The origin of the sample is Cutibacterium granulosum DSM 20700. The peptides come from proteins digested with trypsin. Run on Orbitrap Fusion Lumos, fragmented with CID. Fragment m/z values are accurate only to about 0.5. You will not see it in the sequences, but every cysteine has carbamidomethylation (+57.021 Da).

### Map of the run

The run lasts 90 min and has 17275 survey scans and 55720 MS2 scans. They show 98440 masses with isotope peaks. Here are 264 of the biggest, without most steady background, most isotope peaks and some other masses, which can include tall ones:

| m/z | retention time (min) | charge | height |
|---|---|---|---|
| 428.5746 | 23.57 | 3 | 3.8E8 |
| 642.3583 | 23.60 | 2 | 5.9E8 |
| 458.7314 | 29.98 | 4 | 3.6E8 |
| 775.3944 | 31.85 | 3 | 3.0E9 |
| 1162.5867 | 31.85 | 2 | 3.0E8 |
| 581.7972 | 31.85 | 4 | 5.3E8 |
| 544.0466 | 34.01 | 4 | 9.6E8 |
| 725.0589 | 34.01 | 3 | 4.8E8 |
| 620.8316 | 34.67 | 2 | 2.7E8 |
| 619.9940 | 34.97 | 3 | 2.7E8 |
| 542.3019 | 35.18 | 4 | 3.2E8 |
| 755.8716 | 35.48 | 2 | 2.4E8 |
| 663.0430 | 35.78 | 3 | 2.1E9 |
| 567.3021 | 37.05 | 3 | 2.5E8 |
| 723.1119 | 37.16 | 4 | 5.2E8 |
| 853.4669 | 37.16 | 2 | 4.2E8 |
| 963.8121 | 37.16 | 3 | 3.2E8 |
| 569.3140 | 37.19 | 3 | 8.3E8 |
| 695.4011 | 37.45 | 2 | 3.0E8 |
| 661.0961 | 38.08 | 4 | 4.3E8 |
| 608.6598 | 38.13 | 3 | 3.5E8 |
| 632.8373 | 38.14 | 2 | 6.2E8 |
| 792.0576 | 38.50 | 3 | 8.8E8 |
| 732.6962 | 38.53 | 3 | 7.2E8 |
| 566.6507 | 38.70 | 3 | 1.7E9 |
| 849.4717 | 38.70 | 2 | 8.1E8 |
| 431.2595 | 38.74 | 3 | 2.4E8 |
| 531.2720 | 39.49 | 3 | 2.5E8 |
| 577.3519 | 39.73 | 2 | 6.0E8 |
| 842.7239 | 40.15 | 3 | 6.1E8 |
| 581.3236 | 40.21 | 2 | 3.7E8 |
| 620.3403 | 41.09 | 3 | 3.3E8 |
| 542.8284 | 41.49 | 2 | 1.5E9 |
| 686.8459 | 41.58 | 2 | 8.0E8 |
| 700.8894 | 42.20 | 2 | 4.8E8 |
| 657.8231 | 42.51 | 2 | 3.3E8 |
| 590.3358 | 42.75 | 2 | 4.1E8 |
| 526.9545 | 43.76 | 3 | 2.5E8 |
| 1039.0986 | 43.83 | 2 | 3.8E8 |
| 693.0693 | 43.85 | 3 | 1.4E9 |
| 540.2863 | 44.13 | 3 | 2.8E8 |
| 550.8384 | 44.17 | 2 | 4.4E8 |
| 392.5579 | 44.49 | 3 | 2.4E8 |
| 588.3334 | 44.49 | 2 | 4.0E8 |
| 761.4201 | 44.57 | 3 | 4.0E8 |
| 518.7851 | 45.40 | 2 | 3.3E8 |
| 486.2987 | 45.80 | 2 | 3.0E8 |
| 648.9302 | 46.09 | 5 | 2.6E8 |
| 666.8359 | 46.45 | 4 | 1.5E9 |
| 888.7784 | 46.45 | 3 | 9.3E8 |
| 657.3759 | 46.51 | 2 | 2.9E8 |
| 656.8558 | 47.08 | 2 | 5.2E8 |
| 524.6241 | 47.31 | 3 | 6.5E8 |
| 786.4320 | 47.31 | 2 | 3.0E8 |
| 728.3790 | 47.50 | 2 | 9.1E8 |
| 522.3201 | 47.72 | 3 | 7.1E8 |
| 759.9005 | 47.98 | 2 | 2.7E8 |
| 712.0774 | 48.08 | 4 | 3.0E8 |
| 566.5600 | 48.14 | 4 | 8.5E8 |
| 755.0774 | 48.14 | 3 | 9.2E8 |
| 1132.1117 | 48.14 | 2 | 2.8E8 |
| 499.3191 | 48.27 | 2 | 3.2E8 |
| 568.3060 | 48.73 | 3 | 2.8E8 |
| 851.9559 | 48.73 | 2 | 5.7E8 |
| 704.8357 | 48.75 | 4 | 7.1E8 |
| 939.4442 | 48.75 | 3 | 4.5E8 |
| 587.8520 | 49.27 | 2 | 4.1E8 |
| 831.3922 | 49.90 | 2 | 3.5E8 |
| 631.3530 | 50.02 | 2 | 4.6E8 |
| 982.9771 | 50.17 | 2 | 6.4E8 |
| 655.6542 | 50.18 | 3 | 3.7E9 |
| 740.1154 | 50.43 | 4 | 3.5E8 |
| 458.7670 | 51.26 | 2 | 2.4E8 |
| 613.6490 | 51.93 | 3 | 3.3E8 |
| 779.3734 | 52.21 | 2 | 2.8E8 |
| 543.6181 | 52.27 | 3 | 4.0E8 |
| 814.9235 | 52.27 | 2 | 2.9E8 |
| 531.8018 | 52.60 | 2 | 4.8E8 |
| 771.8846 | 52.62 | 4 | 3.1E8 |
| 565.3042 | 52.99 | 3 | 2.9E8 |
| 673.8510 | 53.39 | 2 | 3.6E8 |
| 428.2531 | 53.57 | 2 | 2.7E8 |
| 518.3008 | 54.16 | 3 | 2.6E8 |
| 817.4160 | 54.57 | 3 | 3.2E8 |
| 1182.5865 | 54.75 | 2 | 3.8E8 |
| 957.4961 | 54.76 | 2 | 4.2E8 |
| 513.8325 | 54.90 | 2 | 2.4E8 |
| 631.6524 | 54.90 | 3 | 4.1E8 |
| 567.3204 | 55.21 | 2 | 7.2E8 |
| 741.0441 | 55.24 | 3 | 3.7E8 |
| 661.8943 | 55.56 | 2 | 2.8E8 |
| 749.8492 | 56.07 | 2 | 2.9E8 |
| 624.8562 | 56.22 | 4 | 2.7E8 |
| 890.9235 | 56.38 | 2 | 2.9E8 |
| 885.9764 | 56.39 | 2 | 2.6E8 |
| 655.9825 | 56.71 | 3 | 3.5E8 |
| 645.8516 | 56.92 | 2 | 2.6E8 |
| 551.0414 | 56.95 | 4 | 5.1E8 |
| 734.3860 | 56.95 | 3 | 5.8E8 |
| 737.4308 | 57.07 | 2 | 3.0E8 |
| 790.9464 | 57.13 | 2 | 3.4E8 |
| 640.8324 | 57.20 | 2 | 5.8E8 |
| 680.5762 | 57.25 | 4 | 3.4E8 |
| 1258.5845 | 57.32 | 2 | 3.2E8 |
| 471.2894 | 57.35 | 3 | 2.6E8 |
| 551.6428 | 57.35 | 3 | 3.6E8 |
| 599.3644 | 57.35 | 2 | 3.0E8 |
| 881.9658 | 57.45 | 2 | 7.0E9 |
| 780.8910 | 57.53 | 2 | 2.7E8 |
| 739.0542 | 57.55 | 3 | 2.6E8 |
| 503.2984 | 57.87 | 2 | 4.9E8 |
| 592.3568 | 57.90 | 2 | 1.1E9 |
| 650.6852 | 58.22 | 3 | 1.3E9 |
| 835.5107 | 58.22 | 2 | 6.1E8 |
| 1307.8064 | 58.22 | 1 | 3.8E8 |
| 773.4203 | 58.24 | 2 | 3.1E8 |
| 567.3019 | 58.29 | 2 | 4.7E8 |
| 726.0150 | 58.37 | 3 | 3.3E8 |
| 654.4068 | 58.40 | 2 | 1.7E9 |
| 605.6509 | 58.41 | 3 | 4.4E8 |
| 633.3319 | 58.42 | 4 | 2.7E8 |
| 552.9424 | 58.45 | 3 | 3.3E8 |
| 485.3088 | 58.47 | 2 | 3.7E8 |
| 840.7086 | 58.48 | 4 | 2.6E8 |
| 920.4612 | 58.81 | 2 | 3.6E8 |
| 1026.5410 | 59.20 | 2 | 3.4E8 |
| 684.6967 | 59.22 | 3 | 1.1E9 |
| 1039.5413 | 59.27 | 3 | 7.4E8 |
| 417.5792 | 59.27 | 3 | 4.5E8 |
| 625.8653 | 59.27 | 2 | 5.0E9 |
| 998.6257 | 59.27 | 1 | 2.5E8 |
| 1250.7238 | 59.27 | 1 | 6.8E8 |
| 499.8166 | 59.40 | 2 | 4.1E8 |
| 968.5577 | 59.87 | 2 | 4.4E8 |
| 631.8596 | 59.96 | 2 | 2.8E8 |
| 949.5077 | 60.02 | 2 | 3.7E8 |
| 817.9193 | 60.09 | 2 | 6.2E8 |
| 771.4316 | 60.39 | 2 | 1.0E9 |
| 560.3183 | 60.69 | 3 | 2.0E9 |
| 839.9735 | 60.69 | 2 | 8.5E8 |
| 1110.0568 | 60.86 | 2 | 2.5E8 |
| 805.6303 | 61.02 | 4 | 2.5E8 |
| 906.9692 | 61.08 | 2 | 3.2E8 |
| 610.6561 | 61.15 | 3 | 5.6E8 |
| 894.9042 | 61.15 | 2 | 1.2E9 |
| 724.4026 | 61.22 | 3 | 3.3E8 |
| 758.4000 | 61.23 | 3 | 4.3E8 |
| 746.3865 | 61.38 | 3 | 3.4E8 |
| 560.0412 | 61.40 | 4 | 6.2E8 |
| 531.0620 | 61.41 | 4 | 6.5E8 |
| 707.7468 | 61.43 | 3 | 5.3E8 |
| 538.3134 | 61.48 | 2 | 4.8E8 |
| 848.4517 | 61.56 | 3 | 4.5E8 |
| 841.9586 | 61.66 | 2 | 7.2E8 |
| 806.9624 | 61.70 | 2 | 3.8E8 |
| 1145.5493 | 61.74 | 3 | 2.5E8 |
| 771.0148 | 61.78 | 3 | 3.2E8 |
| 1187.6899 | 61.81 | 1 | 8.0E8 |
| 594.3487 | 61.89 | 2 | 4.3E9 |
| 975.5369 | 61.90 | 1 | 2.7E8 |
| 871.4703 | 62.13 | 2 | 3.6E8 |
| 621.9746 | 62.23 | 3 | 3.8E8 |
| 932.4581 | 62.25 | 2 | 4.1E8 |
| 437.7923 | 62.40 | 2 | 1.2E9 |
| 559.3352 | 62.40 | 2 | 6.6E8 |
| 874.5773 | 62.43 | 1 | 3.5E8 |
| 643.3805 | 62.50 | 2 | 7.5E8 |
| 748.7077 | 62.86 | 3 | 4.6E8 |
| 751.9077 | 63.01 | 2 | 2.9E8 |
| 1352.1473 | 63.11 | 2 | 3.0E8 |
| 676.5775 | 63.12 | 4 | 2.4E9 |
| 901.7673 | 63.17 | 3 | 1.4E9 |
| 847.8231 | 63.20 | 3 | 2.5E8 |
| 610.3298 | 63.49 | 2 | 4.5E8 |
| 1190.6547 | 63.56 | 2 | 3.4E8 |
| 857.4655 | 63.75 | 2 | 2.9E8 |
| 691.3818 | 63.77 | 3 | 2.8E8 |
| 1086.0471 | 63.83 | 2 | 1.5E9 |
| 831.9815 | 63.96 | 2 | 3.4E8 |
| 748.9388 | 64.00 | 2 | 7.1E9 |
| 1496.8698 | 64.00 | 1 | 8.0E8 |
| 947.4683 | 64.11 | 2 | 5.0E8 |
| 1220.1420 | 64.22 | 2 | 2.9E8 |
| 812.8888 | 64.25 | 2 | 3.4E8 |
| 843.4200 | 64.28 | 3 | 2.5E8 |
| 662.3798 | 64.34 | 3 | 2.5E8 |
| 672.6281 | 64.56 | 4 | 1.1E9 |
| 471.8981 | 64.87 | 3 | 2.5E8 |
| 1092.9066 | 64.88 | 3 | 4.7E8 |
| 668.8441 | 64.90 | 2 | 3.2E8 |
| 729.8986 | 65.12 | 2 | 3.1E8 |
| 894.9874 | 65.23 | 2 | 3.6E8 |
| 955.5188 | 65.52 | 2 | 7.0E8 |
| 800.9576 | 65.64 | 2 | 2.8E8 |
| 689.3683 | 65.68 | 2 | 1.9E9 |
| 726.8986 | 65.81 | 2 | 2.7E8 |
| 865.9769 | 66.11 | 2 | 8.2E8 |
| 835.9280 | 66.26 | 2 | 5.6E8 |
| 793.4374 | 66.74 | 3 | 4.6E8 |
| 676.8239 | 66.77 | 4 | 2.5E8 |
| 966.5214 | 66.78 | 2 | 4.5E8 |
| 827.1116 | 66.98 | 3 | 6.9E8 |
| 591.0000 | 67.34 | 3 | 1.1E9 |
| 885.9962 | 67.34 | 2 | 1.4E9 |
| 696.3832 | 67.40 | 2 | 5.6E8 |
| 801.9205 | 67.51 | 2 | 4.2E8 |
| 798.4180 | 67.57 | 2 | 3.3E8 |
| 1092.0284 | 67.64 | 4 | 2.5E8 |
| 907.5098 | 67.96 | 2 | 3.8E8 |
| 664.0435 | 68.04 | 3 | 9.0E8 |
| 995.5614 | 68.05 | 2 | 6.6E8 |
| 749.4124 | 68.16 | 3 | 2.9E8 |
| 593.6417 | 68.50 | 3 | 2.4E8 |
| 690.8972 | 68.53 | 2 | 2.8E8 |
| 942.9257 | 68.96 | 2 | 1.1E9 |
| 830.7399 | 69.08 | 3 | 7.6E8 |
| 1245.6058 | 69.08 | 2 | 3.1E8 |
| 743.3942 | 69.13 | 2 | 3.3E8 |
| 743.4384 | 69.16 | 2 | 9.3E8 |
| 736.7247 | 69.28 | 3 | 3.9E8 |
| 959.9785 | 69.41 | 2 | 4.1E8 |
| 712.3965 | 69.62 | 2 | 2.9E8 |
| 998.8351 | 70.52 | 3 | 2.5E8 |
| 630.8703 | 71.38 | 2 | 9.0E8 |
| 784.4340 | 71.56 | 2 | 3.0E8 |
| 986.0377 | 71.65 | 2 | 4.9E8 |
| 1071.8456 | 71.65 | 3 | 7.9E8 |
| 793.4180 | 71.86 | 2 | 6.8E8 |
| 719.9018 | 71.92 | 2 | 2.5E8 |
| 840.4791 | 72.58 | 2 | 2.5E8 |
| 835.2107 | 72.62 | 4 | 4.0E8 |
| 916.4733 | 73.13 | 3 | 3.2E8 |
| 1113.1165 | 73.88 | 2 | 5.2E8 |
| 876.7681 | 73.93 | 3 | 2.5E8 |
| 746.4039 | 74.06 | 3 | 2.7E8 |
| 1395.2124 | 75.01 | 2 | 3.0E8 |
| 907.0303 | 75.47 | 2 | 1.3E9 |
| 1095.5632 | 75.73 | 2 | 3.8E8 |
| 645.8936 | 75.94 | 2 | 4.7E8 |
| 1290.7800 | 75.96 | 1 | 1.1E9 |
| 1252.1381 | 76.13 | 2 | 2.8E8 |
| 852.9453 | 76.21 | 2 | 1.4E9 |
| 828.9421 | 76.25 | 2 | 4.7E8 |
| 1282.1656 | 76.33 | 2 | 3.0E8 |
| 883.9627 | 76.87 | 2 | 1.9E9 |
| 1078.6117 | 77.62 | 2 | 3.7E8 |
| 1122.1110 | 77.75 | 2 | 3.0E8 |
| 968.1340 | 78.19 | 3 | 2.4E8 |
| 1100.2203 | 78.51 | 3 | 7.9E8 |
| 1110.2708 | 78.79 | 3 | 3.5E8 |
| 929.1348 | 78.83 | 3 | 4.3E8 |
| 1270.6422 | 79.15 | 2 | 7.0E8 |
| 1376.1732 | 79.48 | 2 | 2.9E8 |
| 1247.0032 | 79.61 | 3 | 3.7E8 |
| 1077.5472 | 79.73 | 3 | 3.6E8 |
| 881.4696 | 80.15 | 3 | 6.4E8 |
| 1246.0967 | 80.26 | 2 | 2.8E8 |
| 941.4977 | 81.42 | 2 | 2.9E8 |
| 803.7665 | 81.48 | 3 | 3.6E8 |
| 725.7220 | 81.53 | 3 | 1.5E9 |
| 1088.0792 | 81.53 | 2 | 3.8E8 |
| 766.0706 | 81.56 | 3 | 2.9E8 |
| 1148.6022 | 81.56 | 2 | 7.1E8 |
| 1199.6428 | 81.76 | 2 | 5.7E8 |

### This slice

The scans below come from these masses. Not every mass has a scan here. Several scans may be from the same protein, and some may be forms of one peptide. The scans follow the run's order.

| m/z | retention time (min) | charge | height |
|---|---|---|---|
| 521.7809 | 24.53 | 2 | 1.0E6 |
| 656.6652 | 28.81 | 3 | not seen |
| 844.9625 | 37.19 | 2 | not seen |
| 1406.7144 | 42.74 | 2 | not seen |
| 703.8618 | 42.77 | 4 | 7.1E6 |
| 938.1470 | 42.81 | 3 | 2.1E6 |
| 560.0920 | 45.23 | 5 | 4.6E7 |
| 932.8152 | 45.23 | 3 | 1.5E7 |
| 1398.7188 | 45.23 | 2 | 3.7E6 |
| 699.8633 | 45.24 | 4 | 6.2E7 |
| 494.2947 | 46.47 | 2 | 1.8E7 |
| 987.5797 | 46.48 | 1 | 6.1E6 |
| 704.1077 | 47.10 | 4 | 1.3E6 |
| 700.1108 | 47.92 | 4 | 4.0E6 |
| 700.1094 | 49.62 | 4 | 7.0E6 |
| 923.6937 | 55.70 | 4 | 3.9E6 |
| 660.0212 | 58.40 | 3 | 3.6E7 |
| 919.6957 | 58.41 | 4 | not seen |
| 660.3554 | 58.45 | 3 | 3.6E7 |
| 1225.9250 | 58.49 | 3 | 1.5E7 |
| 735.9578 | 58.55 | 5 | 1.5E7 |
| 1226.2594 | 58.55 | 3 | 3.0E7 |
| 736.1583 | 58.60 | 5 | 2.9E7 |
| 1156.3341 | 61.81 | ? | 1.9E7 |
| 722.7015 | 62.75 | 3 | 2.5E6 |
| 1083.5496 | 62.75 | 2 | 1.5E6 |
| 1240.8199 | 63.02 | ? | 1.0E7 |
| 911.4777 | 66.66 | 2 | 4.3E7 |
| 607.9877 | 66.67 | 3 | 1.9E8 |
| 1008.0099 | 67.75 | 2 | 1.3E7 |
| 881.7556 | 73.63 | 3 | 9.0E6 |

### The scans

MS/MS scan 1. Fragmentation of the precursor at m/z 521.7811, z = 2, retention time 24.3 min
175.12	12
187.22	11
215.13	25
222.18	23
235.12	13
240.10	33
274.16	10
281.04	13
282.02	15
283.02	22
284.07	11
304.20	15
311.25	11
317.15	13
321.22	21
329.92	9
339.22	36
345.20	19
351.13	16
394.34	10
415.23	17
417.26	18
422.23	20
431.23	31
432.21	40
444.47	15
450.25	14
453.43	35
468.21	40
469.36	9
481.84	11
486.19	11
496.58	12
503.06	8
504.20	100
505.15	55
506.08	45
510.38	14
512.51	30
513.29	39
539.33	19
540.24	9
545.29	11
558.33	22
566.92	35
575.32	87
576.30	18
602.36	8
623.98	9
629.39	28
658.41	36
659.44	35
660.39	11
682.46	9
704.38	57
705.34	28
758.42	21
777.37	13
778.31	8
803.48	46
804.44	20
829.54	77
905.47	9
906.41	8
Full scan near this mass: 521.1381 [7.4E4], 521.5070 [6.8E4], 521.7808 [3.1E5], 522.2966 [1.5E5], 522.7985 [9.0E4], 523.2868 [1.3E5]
What each peak is: y1 +R at 175.12 | y2 +E at 304.20 | y3 +L at 417.26 | y4 +S at 504.20 | y5 +A at 575.32 | y6 +E at 704.38 | y7 +V at 803.48 | b2 +[Gln->pyro-Glu]-QK at 240.10 | b3 +V at 339.22 | b4 +E at 468.21 | b5 +A at 539.33 | y5-NH3 at 558.33 | b2-H2O at 222.18 | b3-H2O at 321.22 | b4-H2O at 450.25 | a3 at 311.25 | b4 isotope at 469.36 | b5 isotope at 540.24 | y5 isotope at 576.30 | y6 isotope at 705.34 | y7 isotope at 804.44
Call: [Gln->pyro-Glu]-QKVEASLER (prob. 0.99)
Protein: Adenylosuccinate synthetase (purA, U1FC49)

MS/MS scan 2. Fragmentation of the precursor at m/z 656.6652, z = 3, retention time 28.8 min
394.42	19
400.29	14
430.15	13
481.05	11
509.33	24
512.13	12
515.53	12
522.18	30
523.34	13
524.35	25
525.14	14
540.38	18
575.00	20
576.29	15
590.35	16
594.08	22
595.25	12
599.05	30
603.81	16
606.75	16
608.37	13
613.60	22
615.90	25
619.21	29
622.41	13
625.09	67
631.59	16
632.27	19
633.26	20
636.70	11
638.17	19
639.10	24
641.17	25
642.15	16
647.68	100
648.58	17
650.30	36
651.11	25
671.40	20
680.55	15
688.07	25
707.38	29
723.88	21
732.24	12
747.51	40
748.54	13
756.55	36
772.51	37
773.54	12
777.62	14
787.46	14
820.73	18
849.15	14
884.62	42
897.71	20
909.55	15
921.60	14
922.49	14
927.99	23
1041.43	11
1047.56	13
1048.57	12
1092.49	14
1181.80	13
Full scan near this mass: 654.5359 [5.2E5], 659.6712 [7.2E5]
What each peak is: y4 at 522.18 | y5 +Q at 650.30 | y6 +H at 787.46 | y8 +PY at 1047.56 | y8 2+ at 524.35 | y9 2+ +T at 575.00 | y10 2+ +I at 631.59 | y11 2+ +I at 688.07 | y12 2+ +H at 756.55 | y14 2+ +NA at 849.15 | y15 2+ +A at 884.62 | y16 2+ +S at 927.99 | b7 at 707.38 | b9 +IT at 921.60 | b11 +PY at 1181.80 | b13 2+ +HQ at 723.88 | b16 2+ +TMD at 897.71 | b16 3+ at 599.05 | y5-H2O at 632.27 | y5-NH3 at 633.26 | y12-H2O 2+ at 747.51 | b6-H2O at 576.29 | y4 isotope at 523.34
Call: ISANAHIITPYHQTMDR (prob. 0.99)
Protein: Adenylosuccinate synthetase (purA, U1FC49)

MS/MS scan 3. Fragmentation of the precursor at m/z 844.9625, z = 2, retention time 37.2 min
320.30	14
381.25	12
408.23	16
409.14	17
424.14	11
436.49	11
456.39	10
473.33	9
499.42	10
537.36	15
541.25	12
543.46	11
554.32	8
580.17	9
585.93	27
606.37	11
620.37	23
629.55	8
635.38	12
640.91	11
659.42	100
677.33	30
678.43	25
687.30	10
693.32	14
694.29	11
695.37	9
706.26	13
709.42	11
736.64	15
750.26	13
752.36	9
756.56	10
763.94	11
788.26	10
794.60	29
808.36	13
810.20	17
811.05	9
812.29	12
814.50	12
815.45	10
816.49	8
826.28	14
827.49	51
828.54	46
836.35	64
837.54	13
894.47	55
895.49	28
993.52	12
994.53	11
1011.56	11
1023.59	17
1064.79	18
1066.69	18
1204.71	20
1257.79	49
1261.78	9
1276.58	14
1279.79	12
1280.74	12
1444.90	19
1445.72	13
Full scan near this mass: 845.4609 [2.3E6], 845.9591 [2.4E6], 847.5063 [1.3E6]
What each peak is: none
Call: none found

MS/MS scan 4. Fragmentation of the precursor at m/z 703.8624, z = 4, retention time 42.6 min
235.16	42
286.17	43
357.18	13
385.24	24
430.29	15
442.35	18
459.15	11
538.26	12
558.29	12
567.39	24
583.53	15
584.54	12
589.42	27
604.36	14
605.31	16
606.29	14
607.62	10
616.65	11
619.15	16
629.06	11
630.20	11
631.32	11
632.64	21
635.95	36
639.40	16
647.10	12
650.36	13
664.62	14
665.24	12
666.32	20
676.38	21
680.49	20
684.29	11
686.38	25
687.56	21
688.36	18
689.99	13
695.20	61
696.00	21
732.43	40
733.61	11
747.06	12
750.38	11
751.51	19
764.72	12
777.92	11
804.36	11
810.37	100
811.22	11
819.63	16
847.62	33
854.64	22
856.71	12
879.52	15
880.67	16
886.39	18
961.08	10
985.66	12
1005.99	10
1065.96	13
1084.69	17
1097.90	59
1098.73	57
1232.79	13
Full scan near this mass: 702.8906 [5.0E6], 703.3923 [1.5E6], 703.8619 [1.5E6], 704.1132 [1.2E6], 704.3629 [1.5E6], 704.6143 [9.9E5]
What each peak is: y4 at 538.26 | y5 +Q at 666.32 | y10 2+ at 639.40 | y12 2+ +HI at 764.72 | y19 2+ at 1097.90 | y19 3+ at 732.43 | y20 3+ +H at 777.92 | y21 3+ +P at 810.37 | y23 3+ +EV at 886.39 | b3 +GVE at 286.17 | b4 +V at 385.24 | b6 +PH at 619.15 | b18 3+ at 616.65 | b19 2+ +Y at 1005.99
Call: GVEVPHPLISANAHIITPYHQTM[Oxidation]DR (prob. 0.99)
Protein: Adenylosuccinate synthetase (purA, U1FC49)

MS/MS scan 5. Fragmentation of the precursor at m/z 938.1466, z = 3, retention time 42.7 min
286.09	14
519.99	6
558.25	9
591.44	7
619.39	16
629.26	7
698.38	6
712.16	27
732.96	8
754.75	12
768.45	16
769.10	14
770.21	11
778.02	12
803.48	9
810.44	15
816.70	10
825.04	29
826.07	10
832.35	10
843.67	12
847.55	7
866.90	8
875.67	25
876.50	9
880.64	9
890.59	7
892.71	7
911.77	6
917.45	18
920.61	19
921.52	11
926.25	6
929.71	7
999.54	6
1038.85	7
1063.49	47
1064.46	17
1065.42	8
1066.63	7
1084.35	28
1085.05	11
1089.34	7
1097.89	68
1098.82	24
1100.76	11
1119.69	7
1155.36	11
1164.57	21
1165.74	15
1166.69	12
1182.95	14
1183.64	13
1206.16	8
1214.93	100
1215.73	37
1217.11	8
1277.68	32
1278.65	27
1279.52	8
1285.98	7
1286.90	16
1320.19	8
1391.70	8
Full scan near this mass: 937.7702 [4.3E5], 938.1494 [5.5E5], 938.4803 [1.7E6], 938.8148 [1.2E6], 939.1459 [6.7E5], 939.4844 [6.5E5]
The same neutral mass as scan 4, at another charge and at about the same time. Shared peaks include that scan's b3, b6, y19 2+, y20 3+ and y21 3+.
What each peak is: y6 at 803.48 | y8 +PY at 1063.49 | y9 +T at 1164.57 | y10 +I at 1277.68 | y15 2+ at 892.71 | y19 2+ at 1097.89 | y20 3+ +H at 778.02 | y21 2+ +P at 1214.93 | y21 3+ at 810.44 | b3 +GVE at 286.09 | b6 +VPH at 619.39 | b11 at 1100.76 | b14 2+ +NAH at 712.16 | b15 2+ +I at 768.45 | b16 2+ +I at 825.04 | b17 2+ +T at 875.67 | b7-H2O at 698.38 | a6 at 591.44 | y8 isotope at 1064.46 | y9 isotope at 1165.74 | y10 isotope at 1278.65
Call: GVEVPHPLISANAHIITPYHQTM[Oxidation]DR (prob. 0.99)
Protein: Adenylosuccinate synthetase (purA, U1FC49)

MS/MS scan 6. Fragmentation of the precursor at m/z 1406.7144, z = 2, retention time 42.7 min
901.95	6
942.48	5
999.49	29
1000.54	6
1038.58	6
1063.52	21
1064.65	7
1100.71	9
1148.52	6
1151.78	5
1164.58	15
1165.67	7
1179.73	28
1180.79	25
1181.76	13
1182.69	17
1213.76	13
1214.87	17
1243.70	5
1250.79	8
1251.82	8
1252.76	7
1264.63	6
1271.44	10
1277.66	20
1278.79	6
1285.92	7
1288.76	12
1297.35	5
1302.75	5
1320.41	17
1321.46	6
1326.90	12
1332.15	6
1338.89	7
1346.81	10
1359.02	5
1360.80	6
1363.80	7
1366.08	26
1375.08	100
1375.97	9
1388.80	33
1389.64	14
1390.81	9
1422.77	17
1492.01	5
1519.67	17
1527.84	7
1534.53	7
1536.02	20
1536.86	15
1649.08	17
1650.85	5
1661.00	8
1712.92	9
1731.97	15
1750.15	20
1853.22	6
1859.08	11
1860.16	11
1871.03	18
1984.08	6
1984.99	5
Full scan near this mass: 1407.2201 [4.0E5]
The same neutral mass as scan 5, at another charge and at about the same time. The peaks in common include scan 5's b11, y8, y9 and y10.
What each peak is: y8 at 1063.52 | y9 +T at 1164.58 | y10 +I at 1277.66 | y12 +HI at 1527.84 | y14 +NA at 1712.92 | y16 +SA at 1871.03 | y17 +I at 1984.08 | b9 at 942.48 | b11 +SA at 1100.71 | b13 +NA at 1285.92 | b14 +H at 1422.77 | b15 +I at 1536.02 | b16 +I at 1649.08 | b17 +T at 1750.15 | b17-H2O at 1731.97 | b12 or y21 2+ at 1214.87 | y8 isotope at 1064.65 | y9 isotope at 1165.67 | y10 isotope at 1278.79 | b15 isotope at 1536.86 | y17 isotope at 1984.99
Call: GVEVPHPLISANAHIITPYHQTM[Oxidation]DR (prob. 0.90)
Protein: Adenylosuccinate synthetase (purA, U1FC49)

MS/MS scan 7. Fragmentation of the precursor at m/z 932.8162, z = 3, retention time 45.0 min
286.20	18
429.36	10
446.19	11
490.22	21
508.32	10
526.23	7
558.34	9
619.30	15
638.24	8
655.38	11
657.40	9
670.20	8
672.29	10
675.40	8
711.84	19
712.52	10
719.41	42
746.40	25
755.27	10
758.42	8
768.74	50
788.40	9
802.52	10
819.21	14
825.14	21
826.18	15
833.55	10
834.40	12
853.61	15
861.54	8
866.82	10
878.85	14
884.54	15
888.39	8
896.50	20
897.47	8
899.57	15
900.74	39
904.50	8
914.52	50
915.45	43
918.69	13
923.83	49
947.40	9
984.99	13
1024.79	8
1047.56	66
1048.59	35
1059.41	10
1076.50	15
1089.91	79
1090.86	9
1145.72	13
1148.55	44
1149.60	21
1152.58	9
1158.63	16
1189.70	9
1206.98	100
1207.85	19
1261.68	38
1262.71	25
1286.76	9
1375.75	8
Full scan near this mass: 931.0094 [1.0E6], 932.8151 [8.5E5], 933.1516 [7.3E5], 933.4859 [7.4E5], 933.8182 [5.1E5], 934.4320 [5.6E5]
Compared with scan 6, the neutral mass is about 15.99 Da lighter. Moved by the same mass: that scan's y8 to 1047.56, y9 to 1148.55, y10 to 1261.68.
What each peak is: y8 at 1047.56 | y9 +T at 1148.55 | y10 +I at 1261.68 | y15 2+ at 884.54 | y19 2+ at 1089.91 | y21 2+ +PH at 1206.98 | b3 +GVE at 286.20 | b14 2+ at 711.84 | b15 2+ +I at 768.74 | b16 2+ +I at 825.14 | b18 2+ +TP at 923.83 | b6 or y16 3+ at 619.30 | y8 isotope at 1048.59 | y9 isotope at 1149.60 | y10 isotope at 1262.71
Call: GVEVPHPLISANAHIITPYHQTMDR (prob. 0.90)
Protein: Adenylosuccinate synthetase (purA, U1FC49)

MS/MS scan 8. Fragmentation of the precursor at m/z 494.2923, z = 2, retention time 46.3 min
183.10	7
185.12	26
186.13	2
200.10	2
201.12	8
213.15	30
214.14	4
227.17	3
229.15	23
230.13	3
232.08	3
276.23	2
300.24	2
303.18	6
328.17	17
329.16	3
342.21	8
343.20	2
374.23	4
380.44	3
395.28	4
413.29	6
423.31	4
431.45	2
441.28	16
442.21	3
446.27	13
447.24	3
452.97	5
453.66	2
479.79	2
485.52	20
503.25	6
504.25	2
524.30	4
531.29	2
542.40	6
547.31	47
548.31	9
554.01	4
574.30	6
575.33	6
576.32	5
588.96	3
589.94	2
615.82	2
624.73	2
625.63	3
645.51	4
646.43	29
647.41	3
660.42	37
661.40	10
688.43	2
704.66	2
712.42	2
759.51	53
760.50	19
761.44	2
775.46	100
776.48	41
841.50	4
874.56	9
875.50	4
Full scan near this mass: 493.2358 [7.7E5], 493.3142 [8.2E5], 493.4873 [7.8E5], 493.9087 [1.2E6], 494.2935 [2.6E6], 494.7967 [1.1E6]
What each peak is: y2 +EK at 276.23 | y4 +GI at 446.27 | y5 +T at 547.31 | y6 +L at 660.42 | y7 +V at 759.51 | y8 +D at 874.56 | b2 +LD at 229.15 | b3 +V at 328.17 | b4 +L at 441.28 | b5 +T at 542.40 | b7 +GI at 712.42 | b8 +E at 841.50 | b4-H2O at 423.31 | b5-H2O at 524.30 | a2 at 201.12 | a3 at 300.24 | a4 at 413.29 | precursor-H2O 2+ at 485.52 | b4 isotope at 442.21 | y4 isotope at 447.24 | y5 isotope at 548.31 | y6 isotope at 661.40 | y7 isotope at 760.50 | y8 isotope at 875.50
Call: LDVLTGIEK (prob. 0.99)
Protein: Adenylosuccinate synthetase (purA, U1FC49)

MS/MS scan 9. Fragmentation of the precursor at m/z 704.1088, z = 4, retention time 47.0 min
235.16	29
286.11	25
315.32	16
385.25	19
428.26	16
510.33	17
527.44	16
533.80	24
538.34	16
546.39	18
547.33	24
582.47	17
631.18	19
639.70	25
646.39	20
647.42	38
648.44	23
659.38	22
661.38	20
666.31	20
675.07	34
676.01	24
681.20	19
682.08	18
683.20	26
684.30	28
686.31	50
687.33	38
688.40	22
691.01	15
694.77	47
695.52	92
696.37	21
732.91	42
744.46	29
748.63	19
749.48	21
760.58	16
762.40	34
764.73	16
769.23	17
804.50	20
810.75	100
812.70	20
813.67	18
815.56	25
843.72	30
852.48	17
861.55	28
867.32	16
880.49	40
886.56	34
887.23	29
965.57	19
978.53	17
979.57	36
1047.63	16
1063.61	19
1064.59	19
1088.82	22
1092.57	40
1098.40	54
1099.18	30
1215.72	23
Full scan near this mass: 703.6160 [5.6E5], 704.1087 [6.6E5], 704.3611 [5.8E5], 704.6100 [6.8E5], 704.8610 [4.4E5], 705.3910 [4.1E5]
Against scan 4, the neutral mass is about 0.99 Da heavier. The peaks in common include that scan's b3, b4, y4, y5, y12 2+, y21 3+ and y23 3+.
What each peak is: y4 at 538.34 | y5 +Q at 666.31 | y8 +PYH at 1063.61 | y12 2+ at 764.73 | y13 3+ +A at 533.80 | y19 2+ at 1098.40 | y21 3+ +PH at 810.75 | y22 3+ +V at 843.72 | y23 3+ +E at 886.56 | b3 +GVE at 286.11 | b4 +V at 385.25 | b12 at 1215.72 | b15 2+ +AHI at 769.23
Call: GVEVPHPLISAN[Deamidated]AHIITPYHQTM[Oxidation]DR (prob. 0.55); else GVEVPHPLISANAHIITPYHQ[Deamidated]TM[Oxidation]DR (prob. 0.20)
The fragments leave the site open.
Protein: Adenylosuccinate synthetase (purA, U1FC49), if the peptide is right

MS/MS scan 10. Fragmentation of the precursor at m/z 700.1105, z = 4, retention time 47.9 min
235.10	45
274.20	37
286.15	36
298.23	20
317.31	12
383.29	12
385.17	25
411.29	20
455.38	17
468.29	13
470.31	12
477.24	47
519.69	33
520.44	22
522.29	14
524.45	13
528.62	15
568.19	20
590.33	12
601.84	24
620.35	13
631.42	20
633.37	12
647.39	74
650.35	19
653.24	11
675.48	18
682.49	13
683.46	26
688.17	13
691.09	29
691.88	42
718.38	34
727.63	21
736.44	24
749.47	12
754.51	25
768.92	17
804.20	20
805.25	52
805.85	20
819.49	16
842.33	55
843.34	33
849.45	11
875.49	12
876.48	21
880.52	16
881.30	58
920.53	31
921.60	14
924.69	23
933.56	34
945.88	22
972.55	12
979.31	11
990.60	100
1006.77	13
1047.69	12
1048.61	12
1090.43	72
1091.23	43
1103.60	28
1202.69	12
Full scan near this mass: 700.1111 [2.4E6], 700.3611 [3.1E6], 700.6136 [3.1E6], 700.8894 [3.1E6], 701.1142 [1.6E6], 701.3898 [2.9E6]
Compared with scan 7, the neutral mass is about 0.99 Da heavier. The peaks in common include that scan's b3, b15 2+ and y8.
What each peak is: y4 at 522.29 | y5 +Q at 650.35 | y8 +PYH at 1047.69 | y8 2+ at 524.45 | y10 2+ +IT at 631.42 | y14 2+ at 849.45 | y19 2+ at 1090.43 | y21 3+ +PH at 805.25 | y23 3+ +EV at 881.30 | b3 +GVE at 286.15 | b4 +V at 385.17 | b15 2+ at 768.92 | b18 2+ +ITP at 924.69
Call: GVEVPHPLISAN[Deamidated]AHIITPYHQTMDR (prob. 0.80); else GVEVPHPLISANAHIITPYHQ[Deamidated]TMDR (prob. 0.05)
The fragments leave the site open.
Protein: Adenylosuccinate synthetase (purA, U1FC49)

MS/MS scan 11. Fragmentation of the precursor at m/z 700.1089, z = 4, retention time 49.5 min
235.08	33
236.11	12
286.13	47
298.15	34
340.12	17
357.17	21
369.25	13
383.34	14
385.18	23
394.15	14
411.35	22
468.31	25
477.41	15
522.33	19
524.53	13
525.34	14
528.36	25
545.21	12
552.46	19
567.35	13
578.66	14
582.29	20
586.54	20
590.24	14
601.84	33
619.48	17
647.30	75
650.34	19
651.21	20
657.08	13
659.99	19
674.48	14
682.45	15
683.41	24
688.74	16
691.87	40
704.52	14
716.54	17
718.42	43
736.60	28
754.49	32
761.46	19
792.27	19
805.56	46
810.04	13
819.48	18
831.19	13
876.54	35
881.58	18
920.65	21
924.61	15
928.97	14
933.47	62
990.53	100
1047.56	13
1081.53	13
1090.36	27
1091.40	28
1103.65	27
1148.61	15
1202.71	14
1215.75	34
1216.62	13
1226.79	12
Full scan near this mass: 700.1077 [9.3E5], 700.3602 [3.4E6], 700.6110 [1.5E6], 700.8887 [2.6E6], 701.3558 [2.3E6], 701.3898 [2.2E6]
Relative to scan 7, this peptide measures about 0.98 Da heavier. Recurring here: that scan's b3, y8, y9 and y19 2+.
What each peak is: y4 at 522.33 | y5 +Q at 650.34 | y6 2+ +H at 394.15 | y8 +PY at 1047.56 | y8 2+ at 524.53 | y9 +T at 1148.61 | y13 2+ at 792.27 | y19 2+ at 1090.36 | y21 3+ +PH at 805.56 | b3 +GVE at 286.13 | b4 +V at 385.18 | b7 +PHP at 716.54 | b12 at 1215.75 | b6 or y16 3+ at 619.48 | b18 2+ or b9-H2O at 924.61 | b12 isotope at 1216.62
Call: GVEVPHPLISAN[Deamidated]AHIITPYHQTMDR (prob. 0.75)
Protein: Adenylosuccinate synthetase (purA, U1FC49), if the peptide is right

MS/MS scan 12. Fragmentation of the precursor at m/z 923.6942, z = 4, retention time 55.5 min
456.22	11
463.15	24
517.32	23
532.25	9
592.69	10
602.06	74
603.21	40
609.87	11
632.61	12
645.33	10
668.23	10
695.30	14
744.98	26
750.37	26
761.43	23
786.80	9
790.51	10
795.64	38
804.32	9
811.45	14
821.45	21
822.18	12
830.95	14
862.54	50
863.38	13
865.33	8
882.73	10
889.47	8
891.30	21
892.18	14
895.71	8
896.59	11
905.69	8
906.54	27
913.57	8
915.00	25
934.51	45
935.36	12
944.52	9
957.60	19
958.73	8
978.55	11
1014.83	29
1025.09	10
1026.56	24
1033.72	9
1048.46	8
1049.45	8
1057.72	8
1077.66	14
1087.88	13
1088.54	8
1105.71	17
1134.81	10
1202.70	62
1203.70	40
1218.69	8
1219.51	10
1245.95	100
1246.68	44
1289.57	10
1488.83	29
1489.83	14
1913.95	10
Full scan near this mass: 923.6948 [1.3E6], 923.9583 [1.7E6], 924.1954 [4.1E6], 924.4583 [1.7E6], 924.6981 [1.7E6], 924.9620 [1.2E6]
What each peak is: y5 at 517.32 | y6 +D at 632.61 | y7 +E at 761.43 | y8 +T at 862.54 | y11 +PGW at 1202.70 | y11 2+ at 602.06 | b4 at 463.15 | b12 2+ at 695.30 | b21 2+ at 1245.95 | b21 3+ at 830.95 | b24 3+ +PGW at 944.52 | a5 at 532.25 | y28 3+ or a10 at 1077.66 | y10 or b10 at 1105.71 | y8 isotope at 863.38 | y11 isotope at 1203.70
Call: TDVM[Oxidation]PTTQSQFHHAKPVYEYLPGWTEDITGAR (prob. 0.90)
Protein: Adenylosuccinate synthetase (purA, U1FC49)

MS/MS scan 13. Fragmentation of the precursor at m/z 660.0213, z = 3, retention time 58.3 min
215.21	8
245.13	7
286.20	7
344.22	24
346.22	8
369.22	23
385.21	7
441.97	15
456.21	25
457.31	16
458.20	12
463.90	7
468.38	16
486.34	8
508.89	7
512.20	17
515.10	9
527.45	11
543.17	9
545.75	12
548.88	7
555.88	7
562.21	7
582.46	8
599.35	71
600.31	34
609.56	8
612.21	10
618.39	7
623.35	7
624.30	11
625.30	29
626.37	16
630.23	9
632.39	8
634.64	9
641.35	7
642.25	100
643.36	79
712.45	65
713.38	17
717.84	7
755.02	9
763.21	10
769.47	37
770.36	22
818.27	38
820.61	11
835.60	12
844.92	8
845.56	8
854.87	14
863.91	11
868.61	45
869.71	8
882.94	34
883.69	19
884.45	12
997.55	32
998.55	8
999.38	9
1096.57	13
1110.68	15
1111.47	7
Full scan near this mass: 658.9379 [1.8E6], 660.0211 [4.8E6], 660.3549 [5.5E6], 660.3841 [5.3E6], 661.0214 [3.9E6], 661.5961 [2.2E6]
What each peak is: y4 at 512.20 | y5 +S at 599.35 | y6 +L at 712.45 | y8 2+ +GL at 441.97 | y9 +D at 997.55 | y10 +I at 1110.68 | y10 2+ at 555.88 | b4 at 456.21 | b5 +A at 527.45 | b6 +N at 641.35 | b7 +Q at 769.47 | b7 2+ at 385.21 | b8 +V at 868.61 | b10 +ID at 1096.57 | b10 2+ at 548.88 | y2-H2O at 286.20 | b6-H2O at 623.35 | y5 isotope at 600.31 | y6 isotope at 713.38 | b7 isotope at 770.36 | b8 isotope at 869.71 | y9 isotope at 998.55
Call: RAIDANQVIDGLLSHAER (prob. 0.99)
Protein: Adenylosuccinate synthetase (purA, U1FC49)

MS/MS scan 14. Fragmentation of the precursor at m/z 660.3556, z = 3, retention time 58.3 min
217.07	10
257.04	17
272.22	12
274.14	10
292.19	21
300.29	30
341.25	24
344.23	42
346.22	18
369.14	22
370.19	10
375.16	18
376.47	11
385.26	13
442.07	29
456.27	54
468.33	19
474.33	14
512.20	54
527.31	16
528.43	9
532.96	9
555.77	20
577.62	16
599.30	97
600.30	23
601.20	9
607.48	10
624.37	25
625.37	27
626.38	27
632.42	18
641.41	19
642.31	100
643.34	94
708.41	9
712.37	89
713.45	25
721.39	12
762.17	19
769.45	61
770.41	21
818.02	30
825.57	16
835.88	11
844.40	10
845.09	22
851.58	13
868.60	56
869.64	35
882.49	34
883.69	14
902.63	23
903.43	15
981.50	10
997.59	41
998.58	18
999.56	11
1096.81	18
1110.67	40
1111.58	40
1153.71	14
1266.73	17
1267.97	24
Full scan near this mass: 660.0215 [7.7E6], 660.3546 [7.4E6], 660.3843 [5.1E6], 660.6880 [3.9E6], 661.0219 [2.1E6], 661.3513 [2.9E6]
What each peak is: y3 +AER at 375.16 | y4 +H at 512.20 | y5 +S at 599.30 | y5 2+ at 300.29 | y6 +L at 712.37 | y7 +L at 825.57 | y8 +G at 882.49 | y9 +D at 997.59 | y10 +I at 1110.67 | y10 2+ at 555.77 | y14 2+ at 762.17 | b3 +RAI at 341.25 | b4 +D at 456.27 | b5 +A at 527.31 | b6 +N at 641.41 | b7 +Q at 769.45 | b7 2+ at 385.26 | b8 +V at 868.60 | b9 +I at 981.50 | b11 +DG at 1153.71 | b11 2+ at 577.62 | b12 +L at 1266.73 | b6-NH3 at 624.37 | b17 2+ or y17-H2O 2+ at 902.63 | y5 isotope at 600.30 | y6 isotope at 713.45 | b7 isotope at 770.41 | b8 isotope at 869.64 | y8 isotope at 883.69 | y9 isotope at 998.58
Call: RAIDANQVIDGLLSHAER as its M+1 isotope (prob. 0.99)
Protein: Adenylosuccinate synthetase (purA, U1FC49)

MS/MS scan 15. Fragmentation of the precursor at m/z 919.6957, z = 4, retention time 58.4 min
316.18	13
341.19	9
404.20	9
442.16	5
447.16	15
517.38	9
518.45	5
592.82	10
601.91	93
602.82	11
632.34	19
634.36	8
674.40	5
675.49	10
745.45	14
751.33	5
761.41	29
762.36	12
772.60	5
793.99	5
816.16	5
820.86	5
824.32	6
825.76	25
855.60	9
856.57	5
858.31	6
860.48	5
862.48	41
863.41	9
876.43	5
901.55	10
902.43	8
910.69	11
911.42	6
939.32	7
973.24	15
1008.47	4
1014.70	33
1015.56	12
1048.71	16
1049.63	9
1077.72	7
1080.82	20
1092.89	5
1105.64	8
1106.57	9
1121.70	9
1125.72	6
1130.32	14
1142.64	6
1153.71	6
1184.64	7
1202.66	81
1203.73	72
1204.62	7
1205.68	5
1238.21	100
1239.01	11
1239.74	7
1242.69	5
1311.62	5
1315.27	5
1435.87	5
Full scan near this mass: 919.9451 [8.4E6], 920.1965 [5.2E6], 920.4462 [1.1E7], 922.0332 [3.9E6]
Compared with scan 12, this peptide measures about 15.99 Da lighter. The peaks in common include that scan's y5, y6, y7, y8, y11 and y11 2+. Moved by the same mass, divided by the ion's charge: that scan's b4 to 447.16, b21 3+ to 825.76.
What each peak is: y4 at 404.20 | y5 +I at 517.38 | y6 +D at 632.34 | y7 +E at 761.41 | y8 +T at 862.48 | y10 +GW at 1105.64 | y11 +P at 1202.66 | y11 2+ at 601.91 | b3 +TDV at 316.18 | b4 +M at 447.16 | b15 2+ at 855.60 | b21 3+ at 825.76 | y11-H2O at 1184.64 | y7 isotope at 762.36 | y8 isotope at 863.41 | y11 isotope at 1203.73
Call: TDVMPTTQSQFHHAKPVYEYLPGWTEDITGAR (prob. 0.90)
Protein: Adenylosuccinate synthetase (purA, U1FC49)

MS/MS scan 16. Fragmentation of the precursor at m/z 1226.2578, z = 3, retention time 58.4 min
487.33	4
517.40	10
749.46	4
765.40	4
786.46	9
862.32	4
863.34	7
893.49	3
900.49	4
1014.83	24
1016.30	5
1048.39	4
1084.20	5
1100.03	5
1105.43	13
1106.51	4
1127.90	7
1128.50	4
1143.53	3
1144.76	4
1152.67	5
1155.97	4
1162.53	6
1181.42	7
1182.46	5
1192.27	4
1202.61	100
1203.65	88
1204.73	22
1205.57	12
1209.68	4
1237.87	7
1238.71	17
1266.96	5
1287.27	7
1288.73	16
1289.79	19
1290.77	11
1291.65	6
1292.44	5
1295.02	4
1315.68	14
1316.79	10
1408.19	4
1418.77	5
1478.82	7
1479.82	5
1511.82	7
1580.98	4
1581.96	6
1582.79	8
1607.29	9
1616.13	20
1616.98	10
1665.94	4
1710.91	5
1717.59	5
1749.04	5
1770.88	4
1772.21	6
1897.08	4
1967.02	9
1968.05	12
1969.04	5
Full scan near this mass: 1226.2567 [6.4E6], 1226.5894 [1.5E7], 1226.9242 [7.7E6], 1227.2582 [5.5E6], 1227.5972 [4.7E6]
What each peak is: y5 at 517.40 | y10 at 1105.43 | y11 +P at 1202.61 | y12 +L at 1315.68 | y13 +Y at 1478.82 | y15 +YE at 1770.88 | y17 +PV at 1967.02 | y28 2+ at 1616.13 | b13 at 1511.82 | b14 +A at 1582.79 | b15 +K at 1710.91 | b19 2+ at 1100.03 | b24 2+ at 1408.19 | b27 2+ +TED at 1580.98 | y10 isotope at 1106.51 | y11 isotope at 1203.65 | y12 isotope at 1316.79 | y13 isotope at 1479.82 | y17 isotope at 1968.05
Call: TDVMPTTQSQ[Deamidated]FHHAKPVYEYLPGWTEDITGAR (prob. 0.15); else TDVMPTTQ[Deamidated]SQFHHAKPVYEYLPGWTEDITGAR (prob. 0.15)
The fragments leave the site open.
Protein: Adenylosuccinate synthetase (purA, U1FC49), if the peptide is right

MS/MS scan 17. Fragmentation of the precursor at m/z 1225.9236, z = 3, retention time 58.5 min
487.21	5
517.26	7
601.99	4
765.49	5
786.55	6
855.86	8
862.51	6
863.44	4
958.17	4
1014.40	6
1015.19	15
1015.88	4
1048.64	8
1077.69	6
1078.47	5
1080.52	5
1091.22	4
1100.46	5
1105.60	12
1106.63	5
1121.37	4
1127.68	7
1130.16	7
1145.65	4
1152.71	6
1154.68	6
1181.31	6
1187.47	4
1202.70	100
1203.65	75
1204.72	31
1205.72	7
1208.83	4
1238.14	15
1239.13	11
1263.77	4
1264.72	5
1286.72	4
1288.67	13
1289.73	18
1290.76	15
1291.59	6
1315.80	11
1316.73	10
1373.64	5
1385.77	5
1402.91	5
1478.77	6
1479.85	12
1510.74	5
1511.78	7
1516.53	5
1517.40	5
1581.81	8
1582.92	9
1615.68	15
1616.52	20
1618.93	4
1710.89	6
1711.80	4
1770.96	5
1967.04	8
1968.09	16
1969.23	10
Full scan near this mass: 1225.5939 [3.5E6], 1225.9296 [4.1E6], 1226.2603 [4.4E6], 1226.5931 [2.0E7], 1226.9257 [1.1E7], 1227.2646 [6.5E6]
The same neutral mass as scan 15, in a different charge state and at about the same time. The peaks in common include that scan's y5, y8, y10, y11 and y11 2+.
What each peak is: y5 at 517.26 | y8 +TED at 862.51 | y9 +W at 1048.64 | y10 +G at 1105.60 | y11 +P at 1202.70 | y11 2+ at 601.99 | y12 +L at 1315.80 | y13 +Y at 1478.77 | y15 +YE at 1770.96 | y17 +PV at 1967.04 | y26 2+ at 1516.53 | y28 2+ +PT at 1615.68 | b12 at 1373.64 | b13 +H at 1510.74 | b14 +A at 1581.81 | b20 2+ at 1181.31 | y8 isotope at 863.44 | y10 isotope at 1106.63 | y11 isotope at 1203.65 | y12 isotope at 1316.73 | b14 isotope at 1582.92
Call: TDVMPTTQSQFHHAKPVYEYLPGWTEDITGAR (prob. 0.90)
Protein: Adenylosuccinate synthetase (purA, U1FC49)

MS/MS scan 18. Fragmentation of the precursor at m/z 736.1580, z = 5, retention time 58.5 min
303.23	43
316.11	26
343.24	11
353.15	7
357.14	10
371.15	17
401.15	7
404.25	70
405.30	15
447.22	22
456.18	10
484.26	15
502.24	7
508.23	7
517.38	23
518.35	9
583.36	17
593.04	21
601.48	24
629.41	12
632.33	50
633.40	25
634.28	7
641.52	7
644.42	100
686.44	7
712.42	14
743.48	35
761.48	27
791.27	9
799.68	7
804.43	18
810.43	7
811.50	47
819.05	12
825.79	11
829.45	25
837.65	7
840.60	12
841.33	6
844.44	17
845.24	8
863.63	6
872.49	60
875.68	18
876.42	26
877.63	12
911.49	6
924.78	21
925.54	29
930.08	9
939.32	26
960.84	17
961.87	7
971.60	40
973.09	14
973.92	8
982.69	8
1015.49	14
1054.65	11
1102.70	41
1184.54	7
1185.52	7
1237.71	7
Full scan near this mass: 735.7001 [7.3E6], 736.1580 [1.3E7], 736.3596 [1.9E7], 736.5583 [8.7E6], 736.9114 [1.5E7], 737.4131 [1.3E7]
What each peak is: y3 +GAR at 303.23 | y4 +T at 404.25 | y5 +I at 517.38 | y6 +D at 632.33 | y7 +E at 761.48 | y14 2+ at 804.43 | b3 +TDV at 316.11 | b4 +M at 447.22 | b21 2+ at 1237.71 | y8-H2O at 844.44 | y11-H2O at 1184.54 | y4 isotope at 405.30 | y5 isotope at 518.35 | y6 isotope at 633.40 | y8-H2O isotope at 845.24 | y11-H2O isotope at 1185.52
Call: TDVMPTTQSQFHHAKPVYEYLPGWTEDITGAR as its M+1 isotope (prob. 0.90)
Protein: Adenylosuccinate synthetase (purA, U1FC49)

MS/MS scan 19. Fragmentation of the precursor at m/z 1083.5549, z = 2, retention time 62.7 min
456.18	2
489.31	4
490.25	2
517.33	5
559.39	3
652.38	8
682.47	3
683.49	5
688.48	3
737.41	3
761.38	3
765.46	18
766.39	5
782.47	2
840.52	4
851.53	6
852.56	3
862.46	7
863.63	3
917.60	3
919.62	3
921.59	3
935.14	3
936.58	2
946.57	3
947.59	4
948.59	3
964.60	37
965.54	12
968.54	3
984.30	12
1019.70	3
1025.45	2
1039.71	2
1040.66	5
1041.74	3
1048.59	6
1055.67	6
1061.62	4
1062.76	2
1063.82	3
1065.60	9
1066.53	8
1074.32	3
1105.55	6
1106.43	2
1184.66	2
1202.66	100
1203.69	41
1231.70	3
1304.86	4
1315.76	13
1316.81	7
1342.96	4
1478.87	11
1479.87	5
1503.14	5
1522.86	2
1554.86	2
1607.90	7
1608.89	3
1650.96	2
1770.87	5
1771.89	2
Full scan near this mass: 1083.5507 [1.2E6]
Against scan 17, the neutral mass is about 1509.65 Da lighter. Recurring here: scan 17's y5, y8, y9, y10, y11, y12, y13 and y15.
What each peak is: y5 at 517.33 | y7 +ED at 761.38 | y8 +T at 862.46 | y9 +W at 1048.59 | y10 +G at 1105.55 | y11 +P at 1202.66 | y12 +L at 1315.76 | y13 +Y at 1478.87 | y14 +E at 1607.90 | y15 +Y at 1770.87 | y17 2+ +PV at 984.30 | b5 at 559.39 | b6 +E at 688.48 | b7 +Y at 851.53 | b8 +L at 964.60 | b9 +P at 1061.62 | b11 +GW at 1304.86 | y11-H2O at 1184.66 | b8-H2O at 946.57 | b8-NH3 at 947.59 | a8 at 936.58 | b7 isotope at 852.56 | y8 isotope at 863.63 | b8-NH3 isotope at 948.59 | b8 isotope at 965.54 | b9 isotope at 1062.76 | y10 isotope at 1106.43 | y11 isotope at 1203.69 | y12 isotope at 1316.81 | y13 isotope at 1479.87 | y14 isotope at 1608.89 | y15 isotope at 1771.89
Call: AKPVYEYLPGWTEDITGAR (prob. 0.99)
Protein: Adenylosuccinate synthetase (purA, U1FC49)

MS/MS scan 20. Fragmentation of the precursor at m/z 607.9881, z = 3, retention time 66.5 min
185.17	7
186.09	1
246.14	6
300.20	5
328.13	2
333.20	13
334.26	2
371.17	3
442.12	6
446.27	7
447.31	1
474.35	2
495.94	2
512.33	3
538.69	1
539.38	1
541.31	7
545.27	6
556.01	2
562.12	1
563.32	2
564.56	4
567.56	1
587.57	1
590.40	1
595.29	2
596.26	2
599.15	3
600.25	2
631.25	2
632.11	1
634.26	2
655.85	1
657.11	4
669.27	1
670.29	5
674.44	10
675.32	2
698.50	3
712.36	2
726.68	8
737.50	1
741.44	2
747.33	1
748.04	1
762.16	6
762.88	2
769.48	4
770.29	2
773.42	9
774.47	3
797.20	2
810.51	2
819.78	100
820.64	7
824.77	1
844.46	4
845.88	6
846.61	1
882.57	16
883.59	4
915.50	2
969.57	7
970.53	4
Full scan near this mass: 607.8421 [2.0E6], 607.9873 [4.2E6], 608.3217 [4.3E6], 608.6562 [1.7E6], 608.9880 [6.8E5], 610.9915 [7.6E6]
What each peak is: y4 at 512.33 | y8 at 882.57 | y9 3+ +D at 333.20 | y13 2+ at 726.68 | y14 2+ +A at 762.16 | y15 2+ +D at 819.78 | b2 +AI at 185.17 | b3 +D at 300.20 | y8 isotope at 883.59
Call: AIDANQVIDGLLSHAER (prob. 0.99)
Protein: Adenylosuccinate synthetase (purA, U1FC49)

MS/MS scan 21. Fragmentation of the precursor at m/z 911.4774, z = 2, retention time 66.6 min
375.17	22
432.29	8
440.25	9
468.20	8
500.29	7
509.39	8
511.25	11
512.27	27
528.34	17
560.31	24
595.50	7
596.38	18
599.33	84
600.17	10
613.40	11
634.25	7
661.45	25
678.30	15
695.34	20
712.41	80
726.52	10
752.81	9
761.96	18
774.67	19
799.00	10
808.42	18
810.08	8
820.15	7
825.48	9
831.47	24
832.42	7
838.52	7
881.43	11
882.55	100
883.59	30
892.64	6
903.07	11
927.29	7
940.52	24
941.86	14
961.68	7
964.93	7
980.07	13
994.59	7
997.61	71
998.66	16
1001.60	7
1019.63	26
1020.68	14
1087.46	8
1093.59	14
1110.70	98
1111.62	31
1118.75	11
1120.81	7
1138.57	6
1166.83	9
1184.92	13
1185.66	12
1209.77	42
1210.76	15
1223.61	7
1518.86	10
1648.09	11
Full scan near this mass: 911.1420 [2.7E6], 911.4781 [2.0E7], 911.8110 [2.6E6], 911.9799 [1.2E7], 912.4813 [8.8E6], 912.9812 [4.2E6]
Same neutral mass as scan 20, in a different charge state and at about the same time. Shared peaks include scan 20's y4, y8, y13 2+ and y14 2+.
What each peak is: y3 +AER at 375.17 | y4 +H at 512.27 | y5 +S at 599.33 | y8 +GLL at 882.55 | y9 +D at 997.61 | y10 +I at 1110.70 | y11 +V at 1209.77 | y13 2+ +NQ at 726.52 | y14 2+ +A at 761.96 | b6 at 613.40 | b9 +VID at 940.52 | b12 +GLL at 1223.61 | b15 +SHA at 1518.86 | b5-NH3 at 468.20 | b6-H2O at 595.50 | b7-NH3 at 695.34 | b8-NH3 at 808.42 | b6-NH3 or y11-H2O 2+ at 596.38 | y6 or b7 at 712.41 | y7 or b8 at 825.48 | b11-NH3 or y10-NH3 at 1093.59 | y5 isotope at 600.17 | y8 isotope at 883.59 | y9 isotope at 998.66 | y10 isotope at 1111.62 | y11 isotope at 1210.76
Call: AIDANQVIDGLLSHAER (prob. 0.99)
Protein: Adenylosuccinate synthetase (purA, U1FC49)

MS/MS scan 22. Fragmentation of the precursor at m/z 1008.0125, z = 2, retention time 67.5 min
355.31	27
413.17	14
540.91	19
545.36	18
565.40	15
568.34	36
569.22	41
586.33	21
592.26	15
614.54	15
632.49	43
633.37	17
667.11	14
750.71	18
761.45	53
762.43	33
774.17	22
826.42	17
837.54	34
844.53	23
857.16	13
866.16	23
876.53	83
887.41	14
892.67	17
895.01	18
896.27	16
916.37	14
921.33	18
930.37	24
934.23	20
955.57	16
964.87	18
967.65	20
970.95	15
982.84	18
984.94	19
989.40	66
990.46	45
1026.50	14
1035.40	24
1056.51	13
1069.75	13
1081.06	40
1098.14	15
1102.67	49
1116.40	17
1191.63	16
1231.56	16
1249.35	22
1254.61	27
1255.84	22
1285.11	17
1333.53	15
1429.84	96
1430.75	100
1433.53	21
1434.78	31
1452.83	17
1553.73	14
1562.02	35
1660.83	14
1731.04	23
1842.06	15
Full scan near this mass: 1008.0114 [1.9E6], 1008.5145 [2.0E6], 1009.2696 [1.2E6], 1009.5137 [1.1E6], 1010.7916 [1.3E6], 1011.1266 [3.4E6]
What each peak is: y5 at 545.36 | y6 +S at 632.49 | y7 +E at 761.45 | y8 +D at 876.53 | y9 +L at 989.40 | y10 +L at 1102.67 | y12 2+ +TE at 667.11 | y13 +P at 1429.84 | y15 2+ +PF at 837.54 | y16 +G at 1731.04 | y16 2+ at 866.16 | b6 at 586.33 | b10 at 1026.50 | b12 +LD at 1254.61 | y16-H2O 2+ at 857.16 | y17-NH3 at 1842.06 | b6-H2O at 568.34 | b14-H2O at 1452.83 | y6 isotope at 633.37 | y7 isotope at 762.43 | y9 isotope at 990.46 | y13 isotope at 1430.75
Call: VGQGPFPTELLDESGEALR (prob. 0.99)
Protein: Adenylosuccinate synthetase (purA, U1FC49)

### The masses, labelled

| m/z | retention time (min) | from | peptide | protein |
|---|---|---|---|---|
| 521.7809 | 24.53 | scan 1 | [Gln->pyro-Glu]-QKVEASLER | purA |
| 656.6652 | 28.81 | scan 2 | ISANAHIITPYHQTMDR | purA |
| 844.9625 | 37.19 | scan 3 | unknown | - |
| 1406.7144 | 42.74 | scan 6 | GVEVPHPLISANAHIITPYHQTM[Oxidation]DR | purA |
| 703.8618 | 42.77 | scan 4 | GVEVPHPLISANAHIITPYHQTM[Oxidation]DR | purA |
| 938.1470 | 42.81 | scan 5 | GVEVPHPLISANAHIITPYHQTM[Oxidation]DR | purA |
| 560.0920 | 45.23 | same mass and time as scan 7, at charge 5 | GVEVPHPLISANAHIITPYHQTMDR | purA |
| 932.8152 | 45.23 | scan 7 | GVEVPHPLISANAHIITPYHQTMDR | purA |
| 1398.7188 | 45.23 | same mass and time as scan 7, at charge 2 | GVEVPHPLISANAHIITPYHQTMDR | purA |
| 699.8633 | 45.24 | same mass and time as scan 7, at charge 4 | GVEVPHPLISANAHIITPYHQTMDR | purA |
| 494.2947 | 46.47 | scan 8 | LDVLTGIEK | purA |
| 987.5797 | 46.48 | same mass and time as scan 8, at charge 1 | LDVLTGIEK | purA |
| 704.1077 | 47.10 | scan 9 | GVEVPHPLISAN[Deamidated]AHIITPYHQTM[Oxidation]DR (uncertain) | purA, if the peptide is right |
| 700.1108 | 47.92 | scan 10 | GVEVPHPLISAN[Deamidated]AHIITPYHQTMDR (site uncertain) | purA |
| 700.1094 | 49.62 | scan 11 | GVEVPHPLISAN[Deamidated]AHIITPYHQTMDR (uncertain) | purA, if the peptide is right |
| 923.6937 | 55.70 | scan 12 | TDVM[Oxidation]PTTQSQFHHAKPVYEYLPGWTEDITGAR | purA |
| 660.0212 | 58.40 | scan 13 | RAIDANQVIDGLLSHAER | purA |
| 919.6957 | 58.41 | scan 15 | TDVMPTTQSQFHHAKPVYEYLPGWTEDITGAR | purA |
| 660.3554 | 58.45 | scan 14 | RAIDANQVIDGLLSHAER as its M+1 isotope | purA |
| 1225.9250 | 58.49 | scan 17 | TDVMPTTQSQFHHAKPVYEYLPGWTEDITGAR | purA |
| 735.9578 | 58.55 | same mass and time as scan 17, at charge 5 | TDVMPTTQSQFHHAKPVYEYLPGWTEDITGAR | purA |
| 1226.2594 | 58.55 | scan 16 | TDVMPTTQSQ[Deamidated]FHHAKPVYEYLPGWTEDITGAR (only a guess) | purA, if the peptide is right |
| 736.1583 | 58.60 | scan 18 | TDVMPTTQSQFHHAKPVYEYLPGWTEDITGAR as its M+1 isotope | purA |
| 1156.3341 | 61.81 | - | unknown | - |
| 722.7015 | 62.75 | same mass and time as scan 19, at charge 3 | AKPVYEYLPGWTEDITGAR | purA |
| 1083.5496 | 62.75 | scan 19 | AKPVYEYLPGWTEDITGAR | purA |
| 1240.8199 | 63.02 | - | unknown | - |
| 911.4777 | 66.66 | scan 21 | AIDANQVIDGLLSHAER | purA |
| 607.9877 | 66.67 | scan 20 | AIDANQVIDGLLSHAER | purA |
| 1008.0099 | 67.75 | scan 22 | VGQGPFPTELLDESGEALR | purA |
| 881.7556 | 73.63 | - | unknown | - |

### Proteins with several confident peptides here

- Scans 1, 2, 4, 5, 6, 7, 8, 10, 12, 13, 14, 15, 17, 18, 19, 20, 21 and 22: 9 peptides of Adenylosuccinate synthetase (purA, U1FC49). These scans cover residues 90-114, 158-166, 178-195, 272-290, 331-339 and 353-384 of its 428 residues. Scans 9, 11 and 16 may belong here too.